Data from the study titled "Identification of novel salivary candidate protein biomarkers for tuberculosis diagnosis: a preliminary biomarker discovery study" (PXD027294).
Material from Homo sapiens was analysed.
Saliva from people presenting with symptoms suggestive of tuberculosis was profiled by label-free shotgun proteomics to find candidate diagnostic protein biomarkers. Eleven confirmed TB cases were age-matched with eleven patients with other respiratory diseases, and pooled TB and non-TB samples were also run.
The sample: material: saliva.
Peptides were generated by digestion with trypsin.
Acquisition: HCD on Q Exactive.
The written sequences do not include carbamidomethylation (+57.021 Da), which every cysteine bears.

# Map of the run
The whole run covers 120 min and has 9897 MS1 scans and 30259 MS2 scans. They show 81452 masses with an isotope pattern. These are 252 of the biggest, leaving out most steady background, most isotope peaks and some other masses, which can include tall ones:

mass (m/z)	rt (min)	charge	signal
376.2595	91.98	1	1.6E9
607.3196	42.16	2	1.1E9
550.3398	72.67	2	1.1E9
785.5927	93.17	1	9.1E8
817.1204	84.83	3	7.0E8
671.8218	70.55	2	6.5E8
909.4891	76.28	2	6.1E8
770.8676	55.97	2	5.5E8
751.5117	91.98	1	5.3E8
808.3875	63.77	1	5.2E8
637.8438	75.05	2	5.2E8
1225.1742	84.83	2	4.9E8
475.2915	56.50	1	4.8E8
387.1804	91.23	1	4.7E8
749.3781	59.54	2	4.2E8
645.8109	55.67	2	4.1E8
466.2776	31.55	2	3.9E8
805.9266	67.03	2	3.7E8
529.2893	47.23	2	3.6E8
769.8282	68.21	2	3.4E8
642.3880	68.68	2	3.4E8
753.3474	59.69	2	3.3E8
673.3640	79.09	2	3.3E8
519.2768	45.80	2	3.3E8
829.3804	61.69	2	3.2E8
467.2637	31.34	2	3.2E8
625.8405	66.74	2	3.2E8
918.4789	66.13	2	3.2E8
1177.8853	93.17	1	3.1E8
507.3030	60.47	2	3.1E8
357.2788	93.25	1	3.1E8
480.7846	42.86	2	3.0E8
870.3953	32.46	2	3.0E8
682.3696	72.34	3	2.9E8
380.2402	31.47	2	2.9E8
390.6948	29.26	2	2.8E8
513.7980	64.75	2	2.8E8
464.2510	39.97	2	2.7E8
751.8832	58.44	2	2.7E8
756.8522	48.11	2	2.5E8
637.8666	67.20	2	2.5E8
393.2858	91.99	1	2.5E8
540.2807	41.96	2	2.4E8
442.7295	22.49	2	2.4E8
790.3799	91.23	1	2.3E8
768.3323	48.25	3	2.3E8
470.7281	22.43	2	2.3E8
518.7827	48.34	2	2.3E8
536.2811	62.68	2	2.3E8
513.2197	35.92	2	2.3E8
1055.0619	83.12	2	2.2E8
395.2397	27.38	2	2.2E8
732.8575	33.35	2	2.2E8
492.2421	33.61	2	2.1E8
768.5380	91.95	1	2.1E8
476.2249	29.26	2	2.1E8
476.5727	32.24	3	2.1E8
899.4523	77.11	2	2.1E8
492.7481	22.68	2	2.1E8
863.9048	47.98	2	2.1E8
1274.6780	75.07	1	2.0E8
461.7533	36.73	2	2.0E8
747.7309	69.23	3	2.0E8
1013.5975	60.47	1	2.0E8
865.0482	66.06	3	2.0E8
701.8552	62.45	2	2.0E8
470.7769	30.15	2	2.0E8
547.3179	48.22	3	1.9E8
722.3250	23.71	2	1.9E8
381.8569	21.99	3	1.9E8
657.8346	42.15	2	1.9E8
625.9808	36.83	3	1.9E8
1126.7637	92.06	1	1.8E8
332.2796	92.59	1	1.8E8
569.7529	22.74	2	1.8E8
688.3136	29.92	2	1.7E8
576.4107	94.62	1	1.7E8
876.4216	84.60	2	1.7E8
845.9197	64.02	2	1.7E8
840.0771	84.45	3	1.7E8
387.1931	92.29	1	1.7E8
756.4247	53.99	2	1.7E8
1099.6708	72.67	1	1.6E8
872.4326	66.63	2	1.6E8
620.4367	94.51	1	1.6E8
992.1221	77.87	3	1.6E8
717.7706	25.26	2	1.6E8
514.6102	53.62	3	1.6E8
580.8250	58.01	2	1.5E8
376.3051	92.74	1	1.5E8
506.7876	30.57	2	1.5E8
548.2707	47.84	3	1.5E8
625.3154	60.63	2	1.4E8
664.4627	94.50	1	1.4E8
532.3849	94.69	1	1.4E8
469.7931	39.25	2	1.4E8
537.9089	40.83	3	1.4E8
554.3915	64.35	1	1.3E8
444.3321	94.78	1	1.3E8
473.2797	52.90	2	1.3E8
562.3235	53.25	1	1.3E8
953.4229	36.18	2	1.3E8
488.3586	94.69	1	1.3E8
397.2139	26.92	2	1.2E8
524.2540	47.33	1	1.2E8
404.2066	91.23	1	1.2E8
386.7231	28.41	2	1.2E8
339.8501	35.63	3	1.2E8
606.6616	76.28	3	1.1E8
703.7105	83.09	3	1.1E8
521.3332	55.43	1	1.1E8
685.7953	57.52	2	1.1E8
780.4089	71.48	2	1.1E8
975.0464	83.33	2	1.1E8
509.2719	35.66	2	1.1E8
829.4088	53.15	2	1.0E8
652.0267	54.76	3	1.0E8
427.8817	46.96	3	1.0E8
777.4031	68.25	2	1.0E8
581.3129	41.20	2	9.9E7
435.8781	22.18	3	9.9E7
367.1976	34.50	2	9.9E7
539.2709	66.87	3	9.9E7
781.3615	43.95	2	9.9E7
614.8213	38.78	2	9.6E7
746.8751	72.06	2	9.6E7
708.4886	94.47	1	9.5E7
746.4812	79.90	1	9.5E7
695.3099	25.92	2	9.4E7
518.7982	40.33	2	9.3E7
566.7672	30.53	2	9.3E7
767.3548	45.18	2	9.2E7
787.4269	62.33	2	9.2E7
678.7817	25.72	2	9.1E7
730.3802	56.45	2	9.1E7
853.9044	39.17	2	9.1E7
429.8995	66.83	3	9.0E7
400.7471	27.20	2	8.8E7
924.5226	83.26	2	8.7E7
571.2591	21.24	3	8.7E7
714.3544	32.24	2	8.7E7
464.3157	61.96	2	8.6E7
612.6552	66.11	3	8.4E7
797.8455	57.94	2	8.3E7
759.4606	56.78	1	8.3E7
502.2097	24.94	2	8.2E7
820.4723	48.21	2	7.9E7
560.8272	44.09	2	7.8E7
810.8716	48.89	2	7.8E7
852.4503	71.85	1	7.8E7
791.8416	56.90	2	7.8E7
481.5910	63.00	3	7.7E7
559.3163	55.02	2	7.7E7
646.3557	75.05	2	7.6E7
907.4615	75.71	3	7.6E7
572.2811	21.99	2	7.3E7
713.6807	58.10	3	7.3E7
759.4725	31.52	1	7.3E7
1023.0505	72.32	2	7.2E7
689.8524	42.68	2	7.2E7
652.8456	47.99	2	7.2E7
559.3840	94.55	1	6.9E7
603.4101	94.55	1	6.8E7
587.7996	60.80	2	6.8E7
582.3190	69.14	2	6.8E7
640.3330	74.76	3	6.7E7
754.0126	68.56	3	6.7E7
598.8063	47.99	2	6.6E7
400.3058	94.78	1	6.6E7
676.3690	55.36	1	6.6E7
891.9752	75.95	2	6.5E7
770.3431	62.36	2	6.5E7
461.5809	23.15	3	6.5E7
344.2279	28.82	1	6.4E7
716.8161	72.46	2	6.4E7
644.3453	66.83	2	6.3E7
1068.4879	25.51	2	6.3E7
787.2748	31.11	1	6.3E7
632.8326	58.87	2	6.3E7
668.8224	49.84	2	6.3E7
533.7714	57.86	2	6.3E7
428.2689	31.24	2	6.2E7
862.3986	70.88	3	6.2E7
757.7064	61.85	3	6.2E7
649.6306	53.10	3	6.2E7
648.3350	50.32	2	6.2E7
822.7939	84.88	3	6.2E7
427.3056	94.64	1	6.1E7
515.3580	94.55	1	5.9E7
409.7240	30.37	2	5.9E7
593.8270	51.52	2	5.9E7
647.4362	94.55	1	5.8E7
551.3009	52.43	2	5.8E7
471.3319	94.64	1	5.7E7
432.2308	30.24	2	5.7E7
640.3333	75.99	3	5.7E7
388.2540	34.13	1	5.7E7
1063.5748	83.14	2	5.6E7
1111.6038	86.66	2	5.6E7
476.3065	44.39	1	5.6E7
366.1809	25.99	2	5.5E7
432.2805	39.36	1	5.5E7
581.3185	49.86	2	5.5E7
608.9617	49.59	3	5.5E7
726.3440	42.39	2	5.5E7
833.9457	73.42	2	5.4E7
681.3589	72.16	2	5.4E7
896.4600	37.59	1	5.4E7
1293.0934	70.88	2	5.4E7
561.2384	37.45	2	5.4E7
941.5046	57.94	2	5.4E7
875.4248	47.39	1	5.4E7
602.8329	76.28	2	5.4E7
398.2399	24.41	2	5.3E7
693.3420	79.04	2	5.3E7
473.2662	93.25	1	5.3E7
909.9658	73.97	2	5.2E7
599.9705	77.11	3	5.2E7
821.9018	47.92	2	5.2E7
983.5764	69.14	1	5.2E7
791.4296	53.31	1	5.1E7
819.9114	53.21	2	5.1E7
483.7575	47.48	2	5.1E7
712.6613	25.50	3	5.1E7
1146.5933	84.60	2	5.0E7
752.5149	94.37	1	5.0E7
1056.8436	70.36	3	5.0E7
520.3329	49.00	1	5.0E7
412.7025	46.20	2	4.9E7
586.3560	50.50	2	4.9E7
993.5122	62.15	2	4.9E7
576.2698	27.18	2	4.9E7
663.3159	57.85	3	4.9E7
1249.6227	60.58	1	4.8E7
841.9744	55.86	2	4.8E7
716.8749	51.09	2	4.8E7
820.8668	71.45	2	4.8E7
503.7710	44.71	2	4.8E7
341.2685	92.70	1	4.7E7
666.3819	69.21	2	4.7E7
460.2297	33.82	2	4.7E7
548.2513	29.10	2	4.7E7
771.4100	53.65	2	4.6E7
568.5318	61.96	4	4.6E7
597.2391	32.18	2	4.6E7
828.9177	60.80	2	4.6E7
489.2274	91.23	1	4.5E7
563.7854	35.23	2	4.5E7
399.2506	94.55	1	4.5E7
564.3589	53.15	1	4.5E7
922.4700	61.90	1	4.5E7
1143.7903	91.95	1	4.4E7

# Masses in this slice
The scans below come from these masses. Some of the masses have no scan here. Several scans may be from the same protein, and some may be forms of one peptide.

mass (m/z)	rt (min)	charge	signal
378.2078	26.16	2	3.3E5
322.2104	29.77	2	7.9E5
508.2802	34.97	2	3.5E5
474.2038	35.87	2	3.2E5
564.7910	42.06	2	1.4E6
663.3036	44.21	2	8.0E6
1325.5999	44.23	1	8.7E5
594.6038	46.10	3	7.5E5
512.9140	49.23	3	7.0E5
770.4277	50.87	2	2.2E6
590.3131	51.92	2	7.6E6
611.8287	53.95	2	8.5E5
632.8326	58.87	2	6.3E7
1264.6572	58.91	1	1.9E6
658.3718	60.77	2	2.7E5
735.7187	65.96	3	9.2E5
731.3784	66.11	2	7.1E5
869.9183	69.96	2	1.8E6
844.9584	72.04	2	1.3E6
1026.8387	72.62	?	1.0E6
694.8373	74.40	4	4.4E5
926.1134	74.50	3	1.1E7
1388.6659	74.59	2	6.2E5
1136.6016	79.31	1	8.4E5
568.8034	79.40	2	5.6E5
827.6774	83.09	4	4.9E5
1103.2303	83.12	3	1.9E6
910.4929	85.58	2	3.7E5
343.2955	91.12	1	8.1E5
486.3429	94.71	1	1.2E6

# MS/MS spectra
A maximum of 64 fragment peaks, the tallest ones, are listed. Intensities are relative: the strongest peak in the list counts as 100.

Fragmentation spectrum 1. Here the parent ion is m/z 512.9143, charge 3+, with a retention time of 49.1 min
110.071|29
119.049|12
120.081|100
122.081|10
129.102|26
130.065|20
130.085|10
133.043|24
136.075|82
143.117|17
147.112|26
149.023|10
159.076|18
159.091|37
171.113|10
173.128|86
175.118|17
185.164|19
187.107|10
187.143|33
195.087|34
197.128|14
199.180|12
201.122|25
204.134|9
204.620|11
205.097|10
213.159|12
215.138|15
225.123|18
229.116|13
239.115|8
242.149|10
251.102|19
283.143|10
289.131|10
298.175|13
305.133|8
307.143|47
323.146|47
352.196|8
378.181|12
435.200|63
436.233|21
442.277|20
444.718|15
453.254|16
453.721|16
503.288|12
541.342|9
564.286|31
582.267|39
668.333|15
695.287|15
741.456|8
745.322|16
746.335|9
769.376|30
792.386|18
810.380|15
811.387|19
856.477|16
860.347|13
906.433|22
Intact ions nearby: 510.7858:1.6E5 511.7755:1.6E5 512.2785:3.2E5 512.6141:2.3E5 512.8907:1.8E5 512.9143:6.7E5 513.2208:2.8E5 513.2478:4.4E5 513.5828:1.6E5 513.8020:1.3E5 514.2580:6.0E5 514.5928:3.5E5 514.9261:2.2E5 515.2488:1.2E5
Interpretation: GHQLQLDYFGACK
Assignment confidence: 99%
Assignments:
| m/z | ion |
|---|---|
| 120.081 | immonium F |
| 136.075 | immonium Y |
| 435.200 | y4 |
| 307.143 | y2 |
| 323.146 | b3 |
| 582.267 | y5 |
| 195.087 | b2 |
| 564.286 | b5 |
| 110.071 | immonium H |
| 147.112 | y1 |
| 129.102 | y1-H2O |
| 201.122 | internal LD-CO |
| 133.043 | immonium C(cam) |
| 436.233 | b4 |
| 792.386 | b7 |
| 745.322 | y6 |
| 860.347 | y7 |
| 229.116 | internal LD |
| 378.181 | y3 |
| 205.097 | internal FG |
| 242.149 | internal QL |
| 289.131 | y2-H2O |
| 130.085 | y1-NH3 |
| 305.133 | b3-H2O |

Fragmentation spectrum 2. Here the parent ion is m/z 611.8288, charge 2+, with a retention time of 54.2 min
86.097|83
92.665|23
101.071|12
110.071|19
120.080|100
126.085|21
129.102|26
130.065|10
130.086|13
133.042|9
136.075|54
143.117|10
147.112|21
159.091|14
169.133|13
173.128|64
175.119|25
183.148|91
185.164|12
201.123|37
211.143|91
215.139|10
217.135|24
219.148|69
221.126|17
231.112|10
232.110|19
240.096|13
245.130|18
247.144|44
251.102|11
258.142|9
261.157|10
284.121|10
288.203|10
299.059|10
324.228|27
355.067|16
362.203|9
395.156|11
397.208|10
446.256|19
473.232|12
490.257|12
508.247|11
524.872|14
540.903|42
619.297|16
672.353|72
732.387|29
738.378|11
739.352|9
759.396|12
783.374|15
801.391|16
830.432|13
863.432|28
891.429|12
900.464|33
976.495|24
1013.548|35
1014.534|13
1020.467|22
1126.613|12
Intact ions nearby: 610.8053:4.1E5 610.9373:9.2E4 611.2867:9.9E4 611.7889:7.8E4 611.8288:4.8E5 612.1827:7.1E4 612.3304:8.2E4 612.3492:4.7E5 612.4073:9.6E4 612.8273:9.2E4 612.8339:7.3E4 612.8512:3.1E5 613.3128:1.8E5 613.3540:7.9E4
Interpretation: VFLMIEQNTK
Assignment confidence: 99%
Assignments:
| m/z | ion |
|---|---|
| 120.080 | immonium F |
| 86.097 | immonium L/I |
| 219.148 | a2 |
| 247.144 | b2 |
| 732.387 | y6 |
| 863.432 | y7 |
| 129.102 | y1-H2O |
| 976.495 | y8 |
| 147.112 | y1 |
| 619.297 | y5 |
| 130.086 | y1-NH3 |
| 490.257 | y4 |
| 101.071 | immonium Q |
| 473.232 | y4-NH3 |
| 362.203 | y3 |

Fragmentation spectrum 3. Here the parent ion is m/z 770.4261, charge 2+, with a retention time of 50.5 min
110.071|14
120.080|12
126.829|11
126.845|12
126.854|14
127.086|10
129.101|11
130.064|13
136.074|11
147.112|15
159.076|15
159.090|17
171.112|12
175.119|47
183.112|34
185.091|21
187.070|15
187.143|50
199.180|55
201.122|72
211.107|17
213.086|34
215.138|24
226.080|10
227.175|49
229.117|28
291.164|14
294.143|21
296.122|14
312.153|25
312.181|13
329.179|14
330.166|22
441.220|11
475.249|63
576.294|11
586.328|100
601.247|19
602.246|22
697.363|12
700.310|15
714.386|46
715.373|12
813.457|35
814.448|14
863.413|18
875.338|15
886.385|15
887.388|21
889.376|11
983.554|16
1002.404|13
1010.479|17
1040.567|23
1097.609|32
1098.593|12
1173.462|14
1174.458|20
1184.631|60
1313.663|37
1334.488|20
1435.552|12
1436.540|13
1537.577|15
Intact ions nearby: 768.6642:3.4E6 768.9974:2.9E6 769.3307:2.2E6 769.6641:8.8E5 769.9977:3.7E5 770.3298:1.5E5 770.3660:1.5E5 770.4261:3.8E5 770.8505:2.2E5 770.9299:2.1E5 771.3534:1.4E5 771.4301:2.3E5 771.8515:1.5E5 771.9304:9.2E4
Interpretation: LLESGGGLVQPGGS[+27.9949]LK
Assignment confidence: 85%
Assignments:
| m/z | ion |
|---|---|
| 586.328 | y6 |
| 1184.631 | y13 |
| 199.180 | a2 |
| 227.175 | b2 |
| 714.386 | y7 |
| 1313.663 | y14 |
| 813.457 | y8 |
| 1097.609 | y12 |
| 1040.567 | y11 |
| 330.166 | internal LES |
| 983.554 | y10 |
| 147.112 | y1 |
| 697.363 | y7-NH3 |
| 129.101 | y1-H2O |

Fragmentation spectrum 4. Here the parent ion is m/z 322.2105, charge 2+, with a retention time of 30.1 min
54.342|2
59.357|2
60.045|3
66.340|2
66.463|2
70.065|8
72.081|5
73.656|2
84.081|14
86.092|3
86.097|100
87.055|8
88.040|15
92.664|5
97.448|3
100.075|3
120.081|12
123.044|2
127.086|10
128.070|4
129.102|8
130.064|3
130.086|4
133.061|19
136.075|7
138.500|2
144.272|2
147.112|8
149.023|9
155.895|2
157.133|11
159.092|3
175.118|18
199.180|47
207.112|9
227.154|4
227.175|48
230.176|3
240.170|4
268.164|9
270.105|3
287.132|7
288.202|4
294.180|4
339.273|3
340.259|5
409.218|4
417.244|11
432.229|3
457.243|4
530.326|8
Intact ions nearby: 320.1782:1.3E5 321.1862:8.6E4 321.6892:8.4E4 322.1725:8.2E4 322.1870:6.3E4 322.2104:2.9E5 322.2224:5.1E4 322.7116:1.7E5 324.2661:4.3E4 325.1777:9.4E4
Interpretation: LLAAAGK
Assignment confidence: 75%
Assignments:
| m/z | ion |
|---|---|
| 86.097 | immonium L/I |
| 227.175 | b2 |
| 199.180 | a2 |
| 84.081 | immonium K-NH3 |
| 417.244 | y5 |
| 530.326 | y6 |
| 129.102 | y1-H2O |
| 147.112 | y1 |
| 130.086 | y1-NH3 |

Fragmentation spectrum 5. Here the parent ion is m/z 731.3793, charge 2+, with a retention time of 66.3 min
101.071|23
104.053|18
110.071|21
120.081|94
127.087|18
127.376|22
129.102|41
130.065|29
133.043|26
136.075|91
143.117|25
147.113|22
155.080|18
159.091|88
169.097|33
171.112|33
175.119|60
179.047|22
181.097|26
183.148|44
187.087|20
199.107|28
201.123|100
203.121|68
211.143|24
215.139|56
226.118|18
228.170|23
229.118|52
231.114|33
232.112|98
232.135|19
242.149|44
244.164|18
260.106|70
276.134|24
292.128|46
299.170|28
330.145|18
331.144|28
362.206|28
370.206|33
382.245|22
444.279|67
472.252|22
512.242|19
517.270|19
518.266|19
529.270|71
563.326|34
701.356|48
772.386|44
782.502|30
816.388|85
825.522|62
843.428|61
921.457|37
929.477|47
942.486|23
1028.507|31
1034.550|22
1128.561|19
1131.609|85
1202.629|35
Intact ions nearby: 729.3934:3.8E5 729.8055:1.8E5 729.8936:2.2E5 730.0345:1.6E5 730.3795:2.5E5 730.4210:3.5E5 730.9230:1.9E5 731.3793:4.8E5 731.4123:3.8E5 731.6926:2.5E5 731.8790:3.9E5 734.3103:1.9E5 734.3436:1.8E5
Interpretation: GLYWVAPLNTDGR
Assignment confidence: 99%
Assignments:
| m/z | ion |
|---|---|
| 136.075 | immonium Y |
| 159.091 | immonium W |
| 843.428 | y8 |
| 175.119 | y1 |
| 772.386 | y7 |
| 171.112 | b2 |
| 143.117 | a2 |
| 942.486 | y9 |
| 1128.561 | y10 |
| 232.135 | y2 |
| 330.145 | y3-NH3 |

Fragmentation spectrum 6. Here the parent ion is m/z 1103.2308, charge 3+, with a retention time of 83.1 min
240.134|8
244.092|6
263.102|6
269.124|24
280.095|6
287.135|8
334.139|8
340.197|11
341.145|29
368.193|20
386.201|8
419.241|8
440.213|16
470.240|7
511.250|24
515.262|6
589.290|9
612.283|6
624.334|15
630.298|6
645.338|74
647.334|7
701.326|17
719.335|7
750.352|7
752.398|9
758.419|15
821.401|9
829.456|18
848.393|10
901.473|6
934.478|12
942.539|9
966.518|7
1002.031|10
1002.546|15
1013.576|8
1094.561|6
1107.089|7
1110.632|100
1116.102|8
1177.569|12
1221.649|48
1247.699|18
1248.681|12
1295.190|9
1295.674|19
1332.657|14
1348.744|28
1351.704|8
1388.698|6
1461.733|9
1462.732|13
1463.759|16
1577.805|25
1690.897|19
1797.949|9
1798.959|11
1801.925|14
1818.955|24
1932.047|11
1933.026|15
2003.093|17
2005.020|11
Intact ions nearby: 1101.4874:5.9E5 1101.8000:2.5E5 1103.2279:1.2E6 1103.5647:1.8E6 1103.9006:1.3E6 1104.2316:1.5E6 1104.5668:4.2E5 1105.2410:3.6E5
Interpretation: GAGTVFDAFPDQVAIQLNDTHPALAIPELMR
Assignment confidence: 99%
Assignments:
| m/z | ion |
|---|---|
| 1110.632 | y10 |
| 645.338 | y5 |
| 1221.649 | y22++ |
| 341.145 | internal PDQ |
| 1348.744 | y12 |
| 1577.805 | y14 |
| 511.250 | internal PDQVA |
| 1818.955 | y16 |
| 269.124 | b4-H2O |
| 368.193 | b5-H2O |
| 1690.897 | y15 |
| 1247.699 | y11 |
| 829.456 | y7 |
| 701.326 | b8-H2O |
| 2003.093 | y18 |
| 1463.759 | y13 |
| 440.213 | internal PDQV |
| 758.419 | y6 |
| 624.334 | internal PDQVAI |
| 1801.925 | y16-NH3 |
| 1932.047 | y17 |
| 848.393 | b9-H2O |
| 1002.031 | y18++ |
| 942.539 | y8 |
| 1295.190 | y23++ |
| 1461.733 | y26++ |
| 287.135 | b4 |
| 419.241 | y3 |
| 334.139 | internal FDA |
| 386.201 | b5 |
| 1013.576 | y9 |
| 719.335 | b8 |
| 966.518 | y17++ |
| 1107.089 | y20-NH3++ |
| 630.298 | b7-H2O |
| 244.092 | internal DQ |
| 263.102 | internal FD |
| 515.262 | b6-H2O |
| 901.473 | y16-NH3++ |

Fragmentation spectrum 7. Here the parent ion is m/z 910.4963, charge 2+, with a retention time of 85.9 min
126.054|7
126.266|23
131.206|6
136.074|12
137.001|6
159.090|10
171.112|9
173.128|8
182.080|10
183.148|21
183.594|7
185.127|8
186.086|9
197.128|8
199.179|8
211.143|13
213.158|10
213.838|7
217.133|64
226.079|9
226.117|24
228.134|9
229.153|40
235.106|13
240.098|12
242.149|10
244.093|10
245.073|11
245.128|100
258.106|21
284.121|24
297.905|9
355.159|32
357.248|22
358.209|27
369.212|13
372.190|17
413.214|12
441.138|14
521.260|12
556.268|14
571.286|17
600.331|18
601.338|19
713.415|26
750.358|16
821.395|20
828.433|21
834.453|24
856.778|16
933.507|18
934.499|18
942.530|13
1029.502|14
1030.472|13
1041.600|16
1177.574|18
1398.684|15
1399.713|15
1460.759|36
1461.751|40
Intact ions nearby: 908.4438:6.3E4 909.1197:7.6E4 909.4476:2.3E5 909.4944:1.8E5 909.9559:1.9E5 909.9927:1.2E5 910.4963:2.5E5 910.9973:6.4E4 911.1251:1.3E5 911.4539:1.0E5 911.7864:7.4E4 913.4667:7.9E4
Interpretation: LGGDLGTYVINKQTPNK via the M+2 peak
Assignment confidence: 55%
Other contenders: PFIYQEVIDLGGEPIK via the M+2 peak (prob. 15%)
Different peptides fit this precursor.
Assignments (top candidate):
| m/z | ion |
|---|---|
| 1461.751 | b14 13C |
| 1460.759 | b14 |
| 358.209 | y3 |
| 1041.600 | y9 |
| 942.530 | y8 |
| 136.074 | immonium Y |
| 228.134 | b3 |
| 171.112 | b2 |

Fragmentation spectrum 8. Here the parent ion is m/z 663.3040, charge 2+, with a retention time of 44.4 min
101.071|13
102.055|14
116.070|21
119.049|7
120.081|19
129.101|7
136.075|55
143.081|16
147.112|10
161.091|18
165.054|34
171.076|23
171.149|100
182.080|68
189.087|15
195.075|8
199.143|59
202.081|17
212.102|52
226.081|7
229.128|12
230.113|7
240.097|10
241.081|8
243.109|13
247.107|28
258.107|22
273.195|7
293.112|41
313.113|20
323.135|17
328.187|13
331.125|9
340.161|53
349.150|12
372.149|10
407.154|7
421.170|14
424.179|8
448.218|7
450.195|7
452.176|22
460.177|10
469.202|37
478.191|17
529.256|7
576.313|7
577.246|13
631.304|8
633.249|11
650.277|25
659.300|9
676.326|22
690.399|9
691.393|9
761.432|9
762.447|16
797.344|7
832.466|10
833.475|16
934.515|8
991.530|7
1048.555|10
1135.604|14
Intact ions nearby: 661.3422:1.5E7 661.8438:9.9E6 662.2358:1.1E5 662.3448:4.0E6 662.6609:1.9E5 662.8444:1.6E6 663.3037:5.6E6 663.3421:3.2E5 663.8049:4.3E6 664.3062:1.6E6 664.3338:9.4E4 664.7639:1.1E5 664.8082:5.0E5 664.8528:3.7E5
Interpretation: VVESNFPNQEY
Assignment confidence: 99%
Assignments:
| m/z | ion |
|---|---|
| 171.149 | a2 |
| 182.080 | y1 |
| 199.143 | b2 |
| 136.075 | immonium Y |
| 340.161 | internal PNQ |
| 293.112 | y2-H2O |
| 469.202 | internal PNQE |
| 650.277 | y5 |
| 676.326 | b6 |
| 313.113 | internal ESN-H2O |
| 120.081 | immonium F |
| 478.191 | internal ESNF |
| 102.055 | immonium E |
| 421.170 | y3-H2O |
| 328.187 | b3 |
| 101.071 | immonium Q |
| 349.150 | internal SNF |
| 633.249 | y5-NH3 |
| 372.149 | internal NQE |
| 659.300 | b6-NH3 |
| 331.125 | internal ESN |
| 797.344 | y6 |
| 529.256 | b5 |

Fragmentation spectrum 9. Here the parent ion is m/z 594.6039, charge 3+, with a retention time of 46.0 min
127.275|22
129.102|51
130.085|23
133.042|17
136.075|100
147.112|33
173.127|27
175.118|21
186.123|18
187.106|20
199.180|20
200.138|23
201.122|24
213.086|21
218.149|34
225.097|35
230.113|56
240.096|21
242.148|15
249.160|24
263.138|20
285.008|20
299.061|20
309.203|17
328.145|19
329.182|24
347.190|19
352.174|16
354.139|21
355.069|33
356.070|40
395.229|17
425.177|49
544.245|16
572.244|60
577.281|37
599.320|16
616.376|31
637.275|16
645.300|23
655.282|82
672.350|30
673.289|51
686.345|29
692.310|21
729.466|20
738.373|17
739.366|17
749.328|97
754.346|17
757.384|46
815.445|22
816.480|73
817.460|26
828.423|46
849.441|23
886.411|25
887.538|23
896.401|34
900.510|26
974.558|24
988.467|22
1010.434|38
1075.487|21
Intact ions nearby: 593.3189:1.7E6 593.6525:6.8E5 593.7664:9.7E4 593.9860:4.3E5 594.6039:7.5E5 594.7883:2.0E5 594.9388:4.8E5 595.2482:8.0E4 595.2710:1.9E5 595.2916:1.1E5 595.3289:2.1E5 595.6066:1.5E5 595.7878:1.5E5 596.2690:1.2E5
Interpretation: HSEAFTVNFGDTEEAK
Assignment confidence: 99%
Assignments:
| m/z | ion |
|---|---|
| 749.328 | y7 |
| 655.282 | b6-H2O |
| 572.244 | b5 |
| 673.289 | b6 |
| 129.102 | y1-H2O |
| 425.177 | b4 |
| 1010.434 | y9 |
| 577.281 | y5 |
| 225.097 | b2 |
| 218.149 | y2 |
| 896.401 | y8 |
| 147.112 | y1 |
| 886.411 | b8 |
| 329.182 | y3-H2O |
| 201.122 | y2-NH3 |
| 645.300 | a6 |
| 200.138 | y2-H2O |
| 130.085 | y1-NH3 |
| 354.139 | b3 |
| 692.310 | y6 |
| 328.145 | b6-H2O++ |
| 347.190 | y3 |
| 754.346 | b7-H2O |

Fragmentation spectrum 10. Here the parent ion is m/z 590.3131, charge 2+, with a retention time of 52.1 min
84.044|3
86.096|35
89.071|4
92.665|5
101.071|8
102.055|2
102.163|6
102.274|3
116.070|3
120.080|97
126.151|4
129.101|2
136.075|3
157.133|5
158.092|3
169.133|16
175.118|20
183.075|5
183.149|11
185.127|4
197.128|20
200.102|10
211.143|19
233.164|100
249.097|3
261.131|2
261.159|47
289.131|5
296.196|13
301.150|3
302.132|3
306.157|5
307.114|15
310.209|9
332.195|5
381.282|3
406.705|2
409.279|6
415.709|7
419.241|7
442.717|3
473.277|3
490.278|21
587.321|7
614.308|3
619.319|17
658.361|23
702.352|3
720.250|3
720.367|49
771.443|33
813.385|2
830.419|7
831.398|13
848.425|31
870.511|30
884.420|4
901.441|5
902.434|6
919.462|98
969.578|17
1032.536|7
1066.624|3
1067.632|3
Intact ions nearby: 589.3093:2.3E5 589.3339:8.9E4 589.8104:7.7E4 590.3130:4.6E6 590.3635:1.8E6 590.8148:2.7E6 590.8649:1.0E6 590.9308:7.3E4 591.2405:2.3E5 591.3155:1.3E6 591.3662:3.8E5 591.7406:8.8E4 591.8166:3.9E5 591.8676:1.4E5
Interpretation: FLAGARDHHR
Assignment confidence: 35%
Assignments:
| m/z | ion |
|---|---|
| 233.164 | a2 |
| 919.462 | y8 |
| 120.080 | immonium F |
| 720.367 | y5 |
| 261.159 | b2 |
| 86.096 | immonium L/I |
| 848.425 | y7 |
| 175.118 | y1 |
| 831.398 | y7-NH3 |
| 200.102 | internal AGA |
| 830.419 | y7-H2O |
| 1032.536 | y9 |
| 415.709 | y7-H2O++ |
| 902.434 | y8-NH3 |
| 332.195 | b3 |
| 157.133 | internal LA-CO |
| 901.441 | y8-H2O |
| 185.127 | internal LA |
| 158.092 | y1-NH3 |
| 702.352 | y5-H2O |
Likely co-fragmented peptide: LPVVLANGQIR, 2+, precursor 590.36. Ions: b2 211.143, b3 310.209, b4 409.279, y4 473.277, y5 587.321, y6 658.361, y7 771.443, y8 870.511, y9 969.578

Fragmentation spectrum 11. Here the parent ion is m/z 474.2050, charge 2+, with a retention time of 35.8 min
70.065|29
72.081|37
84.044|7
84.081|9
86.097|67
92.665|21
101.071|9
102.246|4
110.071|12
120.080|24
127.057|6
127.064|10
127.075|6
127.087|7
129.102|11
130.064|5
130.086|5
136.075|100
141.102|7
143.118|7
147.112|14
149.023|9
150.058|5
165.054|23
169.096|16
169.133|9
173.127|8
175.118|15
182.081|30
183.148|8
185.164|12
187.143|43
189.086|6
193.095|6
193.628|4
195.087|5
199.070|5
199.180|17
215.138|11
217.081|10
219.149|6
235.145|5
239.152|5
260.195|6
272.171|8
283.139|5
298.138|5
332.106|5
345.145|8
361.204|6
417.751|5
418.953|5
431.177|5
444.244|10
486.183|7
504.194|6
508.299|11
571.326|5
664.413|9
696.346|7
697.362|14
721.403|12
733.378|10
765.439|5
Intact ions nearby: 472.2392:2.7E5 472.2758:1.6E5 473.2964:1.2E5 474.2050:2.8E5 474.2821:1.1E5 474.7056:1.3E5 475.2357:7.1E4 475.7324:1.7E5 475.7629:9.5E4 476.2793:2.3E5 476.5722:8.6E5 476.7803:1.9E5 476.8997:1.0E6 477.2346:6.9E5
Interpretation: SEDTAVYY
Assignment confidence: 75%
Assignments:
| m/z | ion |
|---|---|
| 136.075 | immonium Y |
| 72.081 | immonium V |
| 182.081 | y1 |
| 217.081 | b2 |
| 345.145 | y2 |
| 486.183 | b5-H2O |
| 84.044 | immonium E-H2O |
| 189.086 | a2 |
| 504.194 | b5 |
| 332.106 | b3 |
| 199.070 | b2-H2O |

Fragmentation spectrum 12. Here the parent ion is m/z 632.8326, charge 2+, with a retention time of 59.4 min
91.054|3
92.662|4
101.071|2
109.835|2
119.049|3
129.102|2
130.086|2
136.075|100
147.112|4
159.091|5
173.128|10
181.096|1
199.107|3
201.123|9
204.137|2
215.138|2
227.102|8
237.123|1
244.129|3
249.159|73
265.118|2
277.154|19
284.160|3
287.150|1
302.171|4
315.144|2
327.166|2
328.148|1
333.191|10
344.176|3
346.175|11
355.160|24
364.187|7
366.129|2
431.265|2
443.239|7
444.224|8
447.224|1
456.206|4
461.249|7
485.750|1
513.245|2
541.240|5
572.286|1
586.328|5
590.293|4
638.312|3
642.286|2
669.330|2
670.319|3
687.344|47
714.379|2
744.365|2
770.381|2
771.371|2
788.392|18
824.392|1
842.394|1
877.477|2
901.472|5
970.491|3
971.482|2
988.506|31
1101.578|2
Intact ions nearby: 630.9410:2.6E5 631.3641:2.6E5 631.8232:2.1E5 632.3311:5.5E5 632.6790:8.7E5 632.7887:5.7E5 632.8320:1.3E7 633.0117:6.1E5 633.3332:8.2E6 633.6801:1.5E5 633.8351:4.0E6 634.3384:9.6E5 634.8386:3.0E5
Interpretation: YLSLTPEQWK
Assignment confidence: 99%
Assignments:
| m/z | ion |
|---|---|
| 136.075 | immonium Y |
| 249.159 | a2 |
| 687.344 | y5 |
| 988.506 | y8 |
| 355.160 | internal PEQ |
| 277.154 | b2 |
| 788.392 | y6 |
| 346.175 | b3-H2O |
| 173.128 | internal LS-CO |
| 333.191 | y2 |
| 201.123 | internal LS |
| 444.224 | y3-NH3 |
| 227.102 | internal PE |
| 461.249 | y3 |
| 364.187 | b3 |
| 443.239 | y3-H2O |
| 541.240 | internal PEQW |
| 901.472 | y7 |
| 159.091 | immonium W |
| 147.112 | y1 |
| 302.171 | internal SLT |
| 456.206 | internal TPEQ |
| 590.293 | y4 |
| 199.107 | internal TP |
| 344.176 | y5++ |
| 970.491 | y8-H2O |
| 670.319 | y5-NH3 |
| 284.160 | internal SLT-H2O |
| 129.102 | y1-H2O |
| 101.071 | immonium Q |
| 315.144 | internal QW |
| 130.086 | y1-NH3 |
| 770.381 | y6-H2O |
| 971.482 | y8-NH3 |
| 669.330 | y5-H2O |
| 215.138 | internal LT |
| 771.371 | y6-NH3 |
| 287.150 | internal QW-CO |
| 572.286 | y4-H2O |
| 485.750 | y8-H2O++ |
| 328.148 | internal TPE |
| 181.096 | internal TP-H2O |

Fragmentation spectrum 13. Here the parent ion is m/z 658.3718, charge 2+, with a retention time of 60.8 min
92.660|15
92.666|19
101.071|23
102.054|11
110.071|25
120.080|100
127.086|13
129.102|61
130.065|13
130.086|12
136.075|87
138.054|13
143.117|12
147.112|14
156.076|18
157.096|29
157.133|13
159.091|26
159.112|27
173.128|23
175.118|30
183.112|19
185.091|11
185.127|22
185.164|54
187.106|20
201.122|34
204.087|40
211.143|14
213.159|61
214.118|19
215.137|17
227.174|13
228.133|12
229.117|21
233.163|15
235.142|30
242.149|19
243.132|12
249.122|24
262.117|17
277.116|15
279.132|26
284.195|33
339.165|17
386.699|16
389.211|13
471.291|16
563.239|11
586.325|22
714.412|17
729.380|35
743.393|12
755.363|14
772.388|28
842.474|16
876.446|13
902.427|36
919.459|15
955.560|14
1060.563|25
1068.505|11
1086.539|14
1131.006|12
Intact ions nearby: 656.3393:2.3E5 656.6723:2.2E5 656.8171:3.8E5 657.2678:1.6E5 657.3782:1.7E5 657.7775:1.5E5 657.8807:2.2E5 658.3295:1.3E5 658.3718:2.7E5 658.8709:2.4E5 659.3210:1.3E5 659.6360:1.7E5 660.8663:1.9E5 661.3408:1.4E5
Interpretation: IVALFPK[+43.0058]DVDR
Assignment confidence: 90%
Assignments:
| m/z | ion |
|---|---|
| 120.080 | immonium F |
| 213.159 | b2 |
| 185.164 | a2 |
| 902.427 | y7-NH3 |
| 284.195 | b3 |
| 175.118 | y1 |
| 772.388 | y6 |
| 386.699 | y6++ |
| 919.459 | y7 |
| 755.363 | y6-NH3 |
| 1086.539 | y9-NH3 |
| 389.211 | y3 |

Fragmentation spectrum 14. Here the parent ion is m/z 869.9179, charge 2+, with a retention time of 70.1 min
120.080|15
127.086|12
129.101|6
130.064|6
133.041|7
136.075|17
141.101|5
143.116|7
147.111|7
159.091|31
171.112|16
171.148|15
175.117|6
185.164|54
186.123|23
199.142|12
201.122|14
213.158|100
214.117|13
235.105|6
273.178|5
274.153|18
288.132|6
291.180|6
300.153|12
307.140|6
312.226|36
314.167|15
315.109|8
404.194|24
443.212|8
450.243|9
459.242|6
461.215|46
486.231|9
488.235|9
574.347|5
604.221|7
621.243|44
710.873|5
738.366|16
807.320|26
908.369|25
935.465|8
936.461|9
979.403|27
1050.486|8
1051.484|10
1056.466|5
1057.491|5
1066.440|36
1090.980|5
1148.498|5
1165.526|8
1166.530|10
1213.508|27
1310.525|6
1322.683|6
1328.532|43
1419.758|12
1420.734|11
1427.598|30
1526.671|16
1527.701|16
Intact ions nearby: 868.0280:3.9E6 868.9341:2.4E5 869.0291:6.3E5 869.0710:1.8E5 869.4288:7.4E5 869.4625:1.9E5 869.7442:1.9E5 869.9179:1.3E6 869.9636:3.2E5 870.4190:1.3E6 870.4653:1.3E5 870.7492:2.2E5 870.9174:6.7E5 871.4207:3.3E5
Interpretation: LVVVDFSATWCGPCK
Assignment confidence: 99%
Assignments:
| m/z | ion |
|---|---|
| 213.158 | b2 |
| 185.164 | a2 |
| 461.215 | y4 |
| 621.243 | y5 |
| 1328.532 | y11 |
| 1066.440 | y9 |
| 312.226 | b3 |
| 159.091 | immonium W |
| 1427.598 | y12 |
| 1213.508 | y10 |
| 979.403 | y8 |
| 807.320 | y6 |
| 908.369 | y7 |
| 404.194 | y3 |
| 1526.671 | y13 |
| 314.167 | internal VVD |
| 171.148 | internal VV-CO |
| 120.080 | immonium F |
| 199.142 | internal VV |
| 315.109 | internal CGP |
| 604.221 | y5-NH3 |
| 133.041 | immonium C(cam) |
| 147.111 | y1 |
| 307.140 | y2 |
| 1310.525 | y11-H2O |
| 235.105 | internal FS |
| 129.101 | y1-H2O |
| 288.132 | internal TW |

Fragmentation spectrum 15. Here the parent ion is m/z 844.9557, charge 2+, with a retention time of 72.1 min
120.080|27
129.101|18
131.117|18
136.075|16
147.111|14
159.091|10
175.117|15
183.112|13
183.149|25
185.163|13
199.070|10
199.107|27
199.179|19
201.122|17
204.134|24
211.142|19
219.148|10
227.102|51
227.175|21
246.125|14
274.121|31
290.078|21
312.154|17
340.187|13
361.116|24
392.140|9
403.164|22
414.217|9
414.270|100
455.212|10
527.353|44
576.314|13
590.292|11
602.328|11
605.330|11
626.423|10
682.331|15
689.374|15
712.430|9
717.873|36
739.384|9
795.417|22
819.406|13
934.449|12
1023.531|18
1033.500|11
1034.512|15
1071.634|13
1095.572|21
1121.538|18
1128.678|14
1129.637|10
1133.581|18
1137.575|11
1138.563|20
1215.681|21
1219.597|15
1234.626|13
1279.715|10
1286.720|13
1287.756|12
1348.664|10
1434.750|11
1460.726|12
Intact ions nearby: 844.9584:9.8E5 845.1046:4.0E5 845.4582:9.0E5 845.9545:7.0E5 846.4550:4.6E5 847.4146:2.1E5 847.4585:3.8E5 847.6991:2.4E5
Interpretation: ICEASGGGAFLVLPLGK
Assignment confidence: 99%
Assignments:
| m/z | ion |
|---|---|
| 414.270 | y4 |
| 527.353 | y5 |
| 274.121 | b2 |
| 120.080 | immonium F |
| 361.116 | internal CEA |
| 204.134 | y2 |
| 403.164 | b3 |
| 129.101 | y1-H2O |
| 246.125 | a2 |
| 1128.678 | y12 |
| 147.111 | y1 |
| 626.423 | y6 |

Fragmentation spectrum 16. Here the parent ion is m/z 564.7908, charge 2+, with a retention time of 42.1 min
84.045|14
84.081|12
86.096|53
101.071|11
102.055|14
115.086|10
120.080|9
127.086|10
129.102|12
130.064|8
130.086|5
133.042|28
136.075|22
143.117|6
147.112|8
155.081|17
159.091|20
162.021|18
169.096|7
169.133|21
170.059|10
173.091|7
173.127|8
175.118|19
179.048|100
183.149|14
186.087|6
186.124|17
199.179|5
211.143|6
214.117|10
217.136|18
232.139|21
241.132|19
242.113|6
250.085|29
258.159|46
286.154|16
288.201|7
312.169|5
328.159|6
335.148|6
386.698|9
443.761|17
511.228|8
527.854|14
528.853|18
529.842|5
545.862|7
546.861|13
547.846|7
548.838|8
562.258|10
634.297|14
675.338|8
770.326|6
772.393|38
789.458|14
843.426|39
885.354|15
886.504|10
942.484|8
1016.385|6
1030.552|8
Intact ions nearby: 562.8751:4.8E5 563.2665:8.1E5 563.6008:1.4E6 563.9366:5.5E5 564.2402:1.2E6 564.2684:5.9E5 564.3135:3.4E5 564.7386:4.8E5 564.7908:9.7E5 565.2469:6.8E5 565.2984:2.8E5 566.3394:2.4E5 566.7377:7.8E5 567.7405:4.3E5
Relative to scan 5, this peptide measures about 333.18 Da lighter. Shared peaks include scan 5's y1, y2, y7 and y8.
Interpretation: WVAPLNTDGR
Assignment confidence: 99%
Assignments:
| m/z | ion |
|---|---|
| 86.096 | immonium L/I |
| 258.159 | a2 |
| 843.426 | y8 |
| 772.393 | y7 |
| 232.139 | y2 |
| 159.091 | immonium W |
| 175.118 | y1 |
| 286.154 | b2 |
| 562.258 | y5 |
| 386.698 | y7++ |
| 675.338 | y6 |

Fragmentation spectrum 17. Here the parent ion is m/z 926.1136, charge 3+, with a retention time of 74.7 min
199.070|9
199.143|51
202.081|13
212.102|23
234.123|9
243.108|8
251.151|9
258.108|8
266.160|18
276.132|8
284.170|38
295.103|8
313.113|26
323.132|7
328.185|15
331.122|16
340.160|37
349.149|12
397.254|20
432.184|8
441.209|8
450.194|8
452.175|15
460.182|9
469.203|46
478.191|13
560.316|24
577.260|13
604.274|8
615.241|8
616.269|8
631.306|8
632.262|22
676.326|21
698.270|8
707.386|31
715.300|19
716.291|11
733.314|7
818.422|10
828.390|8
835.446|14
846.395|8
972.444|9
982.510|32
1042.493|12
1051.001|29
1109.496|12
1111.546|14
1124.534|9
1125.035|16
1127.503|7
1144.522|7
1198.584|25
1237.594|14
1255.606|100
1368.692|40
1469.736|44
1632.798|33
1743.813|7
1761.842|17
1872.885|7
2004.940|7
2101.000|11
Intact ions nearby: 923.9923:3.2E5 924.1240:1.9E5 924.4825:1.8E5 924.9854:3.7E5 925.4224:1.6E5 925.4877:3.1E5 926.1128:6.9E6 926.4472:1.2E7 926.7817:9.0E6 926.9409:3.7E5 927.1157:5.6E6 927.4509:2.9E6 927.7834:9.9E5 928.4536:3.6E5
Against scan 8, this peptide measures about 1450.73 Da heavier. The peaks in common include that scan's b2, b3 and b6. Moved by the same mass: that scan's y1 to 1632.798 (y13 here), y5 to 2101.000 (y17 here).
Interpretation: VVESNFPNQEYTLGSEFQFYLHK
Assignment confidence: 99%
Assignments:
| m/z | ion |
|---|---|
| 1255.606 | y10 |
| 199.143 | b2 |
| 469.203 | internal PNQE |
| 1469.736 | y12 |
| 1368.692 | y11 |
| 284.170 | y2 |
| 340.160 | internal PNQ |
| 1632.798 | y13 |
| 982.510 | y7 |
| 707.386 | y5 |
| 1051.001 | y17++ |
| 313.113 | internal ESN-H2O |
| 1198.584 | y9 |
| 560.316 | y4 |
| 212.102 | internal PN |
| 632.262 | internal PNQEY |
| 676.326 | b6 |
| 397.254 | y3 |
| 266.160 | y2-H2O |
| 1761.842 | y14 |
| 331.122 | internal ESN |
| 1125.035 | y18++ 13C |
| 328.185 | b3 |
| 1237.594 | y10-H2O |
| 1111.546 | y8 |
| 835.446 | y6 |
| 202.081 | internal SN |
| 478.191 | internal ESNF |
| 1042.493 | y17-NH3++ |
| 349.149 | internal SNF |
| 2101.000 | y17 |
| 818.422 | y6-NH3 |
| 251.151 | internal LH |
| 1124.534 | y18++ |
| 243.108 | internal NQ |
| 258.108 | internal QE |
| 276.132 | internal FQ |
| 733.314 | internal PNQEYT |
| 1127.503 | b10-NH3 |
| 1144.522 | b10 |
| 1872.885 | y15-NH3 |

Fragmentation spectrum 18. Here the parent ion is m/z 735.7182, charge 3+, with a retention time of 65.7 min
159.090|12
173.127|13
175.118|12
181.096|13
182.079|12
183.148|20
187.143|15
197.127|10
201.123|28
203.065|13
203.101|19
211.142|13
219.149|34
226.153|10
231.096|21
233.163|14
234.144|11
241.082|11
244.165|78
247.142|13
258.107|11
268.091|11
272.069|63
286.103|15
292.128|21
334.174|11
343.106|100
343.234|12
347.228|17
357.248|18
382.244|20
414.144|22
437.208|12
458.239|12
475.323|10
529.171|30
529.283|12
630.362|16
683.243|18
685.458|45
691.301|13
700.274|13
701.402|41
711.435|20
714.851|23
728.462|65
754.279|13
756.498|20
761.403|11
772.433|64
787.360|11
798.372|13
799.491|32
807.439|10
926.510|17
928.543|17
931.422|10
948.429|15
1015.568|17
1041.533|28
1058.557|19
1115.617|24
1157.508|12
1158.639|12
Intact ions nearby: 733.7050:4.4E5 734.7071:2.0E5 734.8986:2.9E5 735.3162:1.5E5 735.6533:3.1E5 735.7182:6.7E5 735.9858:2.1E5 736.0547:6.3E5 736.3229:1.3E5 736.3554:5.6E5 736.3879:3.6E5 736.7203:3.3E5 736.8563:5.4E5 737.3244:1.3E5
Interpretation: unassigned

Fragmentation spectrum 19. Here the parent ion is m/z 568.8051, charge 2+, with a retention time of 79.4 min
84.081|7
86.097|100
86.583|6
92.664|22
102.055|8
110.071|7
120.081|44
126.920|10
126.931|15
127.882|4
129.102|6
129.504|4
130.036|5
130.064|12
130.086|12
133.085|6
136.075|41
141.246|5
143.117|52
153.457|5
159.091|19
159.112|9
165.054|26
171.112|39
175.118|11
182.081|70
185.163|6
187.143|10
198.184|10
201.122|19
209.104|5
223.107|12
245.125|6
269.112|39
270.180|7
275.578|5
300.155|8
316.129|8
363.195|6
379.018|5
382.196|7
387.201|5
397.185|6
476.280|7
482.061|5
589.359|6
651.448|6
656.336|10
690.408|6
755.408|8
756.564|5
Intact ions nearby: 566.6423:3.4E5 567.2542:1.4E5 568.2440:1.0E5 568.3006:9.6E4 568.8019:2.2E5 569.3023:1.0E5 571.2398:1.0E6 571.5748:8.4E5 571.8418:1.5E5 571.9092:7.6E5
Interpretation: GLEWVAVISY
Assignment confidence: 99%
Assignments:
| m/z | ion |
|---|---|
| 86.097 | immonium L/I |
| 182.081 | y1 |
| 143.117 | a2 |
| 136.075 | immonium Y |
| 171.112 | b2 |
| 269.112 | y2 |
| 159.091 | immonium W |
| 201.122 | internal IS |
| 656.336 | b6 |
| 755.408 | b7 |
| 102.055 | immonium E |
| 300.155 | b3 |
| 316.129 | internal EW |
| 270.180 | internal VAV |
| 382.196 | y3 |

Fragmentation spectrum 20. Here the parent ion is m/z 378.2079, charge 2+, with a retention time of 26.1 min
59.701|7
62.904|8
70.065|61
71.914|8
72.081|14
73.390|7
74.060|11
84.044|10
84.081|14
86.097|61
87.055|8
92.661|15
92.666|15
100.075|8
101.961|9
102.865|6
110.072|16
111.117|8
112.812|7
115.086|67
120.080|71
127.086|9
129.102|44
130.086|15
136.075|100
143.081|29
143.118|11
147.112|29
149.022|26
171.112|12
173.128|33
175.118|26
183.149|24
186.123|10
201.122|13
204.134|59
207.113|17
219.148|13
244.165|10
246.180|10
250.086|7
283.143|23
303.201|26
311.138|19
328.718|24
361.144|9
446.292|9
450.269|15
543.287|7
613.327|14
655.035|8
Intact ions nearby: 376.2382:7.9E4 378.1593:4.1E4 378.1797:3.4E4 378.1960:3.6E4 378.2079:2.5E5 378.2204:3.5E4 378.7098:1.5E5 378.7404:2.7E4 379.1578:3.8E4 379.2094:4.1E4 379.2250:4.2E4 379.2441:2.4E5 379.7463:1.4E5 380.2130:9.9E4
Interpretation: AAYFVGK
Assignment confidence: 99%
Assignments:
| m/z | ion |
|---|---|
| 136.075 | immonium Y |
| 120.080 | immonium F |
| 115.086 | a2 |
| 204.134 | y2 |
| 129.102 | y1-H2O |
| 147.112 | y1 |
| 143.081 | b2 |
| 303.201 | y3 |
| 283.143 | internal YF-CO |
| 311.138 | internal YF |
| 450.269 | y4 |
| 130.086 | y1-NH3 |
| 613.327 | y5 |
| 84.081 | immonium K-NH3 |
| 72.081 | immonium V |
| 186.123 | y2-H2O |

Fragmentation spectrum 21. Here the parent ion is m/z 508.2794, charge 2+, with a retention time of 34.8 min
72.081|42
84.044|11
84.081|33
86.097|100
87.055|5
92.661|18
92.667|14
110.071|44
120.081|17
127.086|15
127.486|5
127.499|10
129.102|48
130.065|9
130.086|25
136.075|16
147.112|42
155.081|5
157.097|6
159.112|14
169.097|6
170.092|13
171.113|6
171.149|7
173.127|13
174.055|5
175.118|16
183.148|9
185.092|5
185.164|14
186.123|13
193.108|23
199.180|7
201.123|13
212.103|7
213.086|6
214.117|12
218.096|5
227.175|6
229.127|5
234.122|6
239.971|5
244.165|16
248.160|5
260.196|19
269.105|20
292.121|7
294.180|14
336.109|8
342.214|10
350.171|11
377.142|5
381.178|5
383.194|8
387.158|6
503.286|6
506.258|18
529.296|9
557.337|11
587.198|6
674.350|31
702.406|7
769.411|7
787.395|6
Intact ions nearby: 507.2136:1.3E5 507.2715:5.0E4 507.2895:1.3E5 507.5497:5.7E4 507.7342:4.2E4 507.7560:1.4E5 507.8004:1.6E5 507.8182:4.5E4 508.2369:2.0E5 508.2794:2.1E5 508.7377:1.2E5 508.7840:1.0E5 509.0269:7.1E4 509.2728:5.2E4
Interpretation: IGK[+43.0058]PAPDFK
Assignment confidence: 65%
Other contenders: [+43.0058]-IGKPAPDFK (prob. 20%)
The doubt is over which residue is modified.
Assignments (top candidate):
| m/z | ion |
|---|---|
| 86.097 | immonium L/I |
| 129.102 | y1-H2O |
| 147.112 | y1 |
| 84.081 | immonium K-NH3 |
| 674.350 | y6 |
| 130.086 | y1-NH3 |
| 506.258 | y4 |
| 120.081 | immonium F |
| 294.180 | y2 |
| 342.214 | b3 |
| 171.113 | b2 |
| 381.178 | internal PAPD |

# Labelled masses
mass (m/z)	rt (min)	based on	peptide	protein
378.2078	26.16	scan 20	AAYFVGK	SERPINB5
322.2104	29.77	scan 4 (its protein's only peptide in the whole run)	LLAAAGK (uncertain)	ANKRD30B (or a close relative), if the peptide is right (rests on one peptide)
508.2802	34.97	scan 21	IGK[+43.0058]PAPDFK (site uncertain)	PRDX2
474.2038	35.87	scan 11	SEDTAVYY (uncertain)	IGHV1-69D (or a close relative), if the peptide is right
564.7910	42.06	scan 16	WVAPLNTDGR	OLFM4
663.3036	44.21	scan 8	VVESNFPNQEY	CA6
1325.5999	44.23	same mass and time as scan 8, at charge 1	VVESNFPNQEY	CA6
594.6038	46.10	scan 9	HSEAFTVNFGDTEEAK	SERPINA1
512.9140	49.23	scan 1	GHQLQLDYFGACK	SPARCL1
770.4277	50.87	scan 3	LLESGGGLVQPGGS[+27.9949]LK	-
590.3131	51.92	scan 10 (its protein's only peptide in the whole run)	FLAGARDHHR (only a guess)	PIH1D1, if the peptide is right (rests on one peptide)
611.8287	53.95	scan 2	VFLMIEQNTK	SERPINA1
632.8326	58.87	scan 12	YLSLTPEQWK	Immunoglobulin lambda-1 light chain (P0DOX8) (or a close relative)
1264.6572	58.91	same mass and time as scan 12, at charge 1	YLSLTPEQWK	Immunoglobulin lambda-1 light chain (P0DOX8) (or a close relative)
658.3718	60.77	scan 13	IVALFPK[+43.0058]DVDR	PYGL
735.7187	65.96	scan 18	unknown	-
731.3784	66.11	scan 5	GLYWVAPLNTDGR	OLFM4
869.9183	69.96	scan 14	LVVVDFSATWCGPCK	TXN
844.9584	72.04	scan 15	ICEASGGGAFLVLPLGK	CORO1A
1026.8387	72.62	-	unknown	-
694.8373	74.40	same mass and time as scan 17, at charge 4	VVESNFPNQEYTLGSEFQFYLHK	CA6
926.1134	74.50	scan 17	VVESNFPNQEYTLGSEFQFYLHK	CA6
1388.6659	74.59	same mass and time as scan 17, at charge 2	VVESNFPNQEYTLGSEFQFYLHK	CA6
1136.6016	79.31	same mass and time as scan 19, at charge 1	GLEWVAVISY	IGHV3-30-3 (or a close relative)
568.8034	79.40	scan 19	GLEWVAVISY	IGHV3-30-3 (or a close relative)
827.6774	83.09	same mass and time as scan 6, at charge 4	GAGTVFDAFPDQVAIQLNDTHPALAIPELMR	PYGL
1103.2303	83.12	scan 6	GAGTVFDAFPDQVAIQLNDTHPALAIPELMR	PYGL
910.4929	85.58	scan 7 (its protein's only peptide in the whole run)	LGGDLGTYVINKQTPNK via the M+2 peak (uncertain)	FXN, if the peptide is right (rests on one peptide)
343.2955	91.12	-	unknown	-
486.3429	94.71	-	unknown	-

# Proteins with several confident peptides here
- Scans 2 and 9: 2 peptides of Alpha-1-antitrypsin (SERPINA1, P01009). These scans cover residues 163-178 and 395-404 of its 418 residues.
- Scans 5 and 16: 2 peptides of Olfactomedin-4 (OLFM4, Q6UX06). These scans cover residues 286-298 of its 510 residues.
- Scans 6 and 13: 2 peptides of Glycogen phosphorylase, liver form (PYGL, P06737). These scans cover residues 322-352 and 415-425 of its 847 residues.
- Scans 8 and 17: 2 peptides of Carbonic anhydrase 6 (CA6, P23280). These scans cover residues 273-295 of its 308 residues.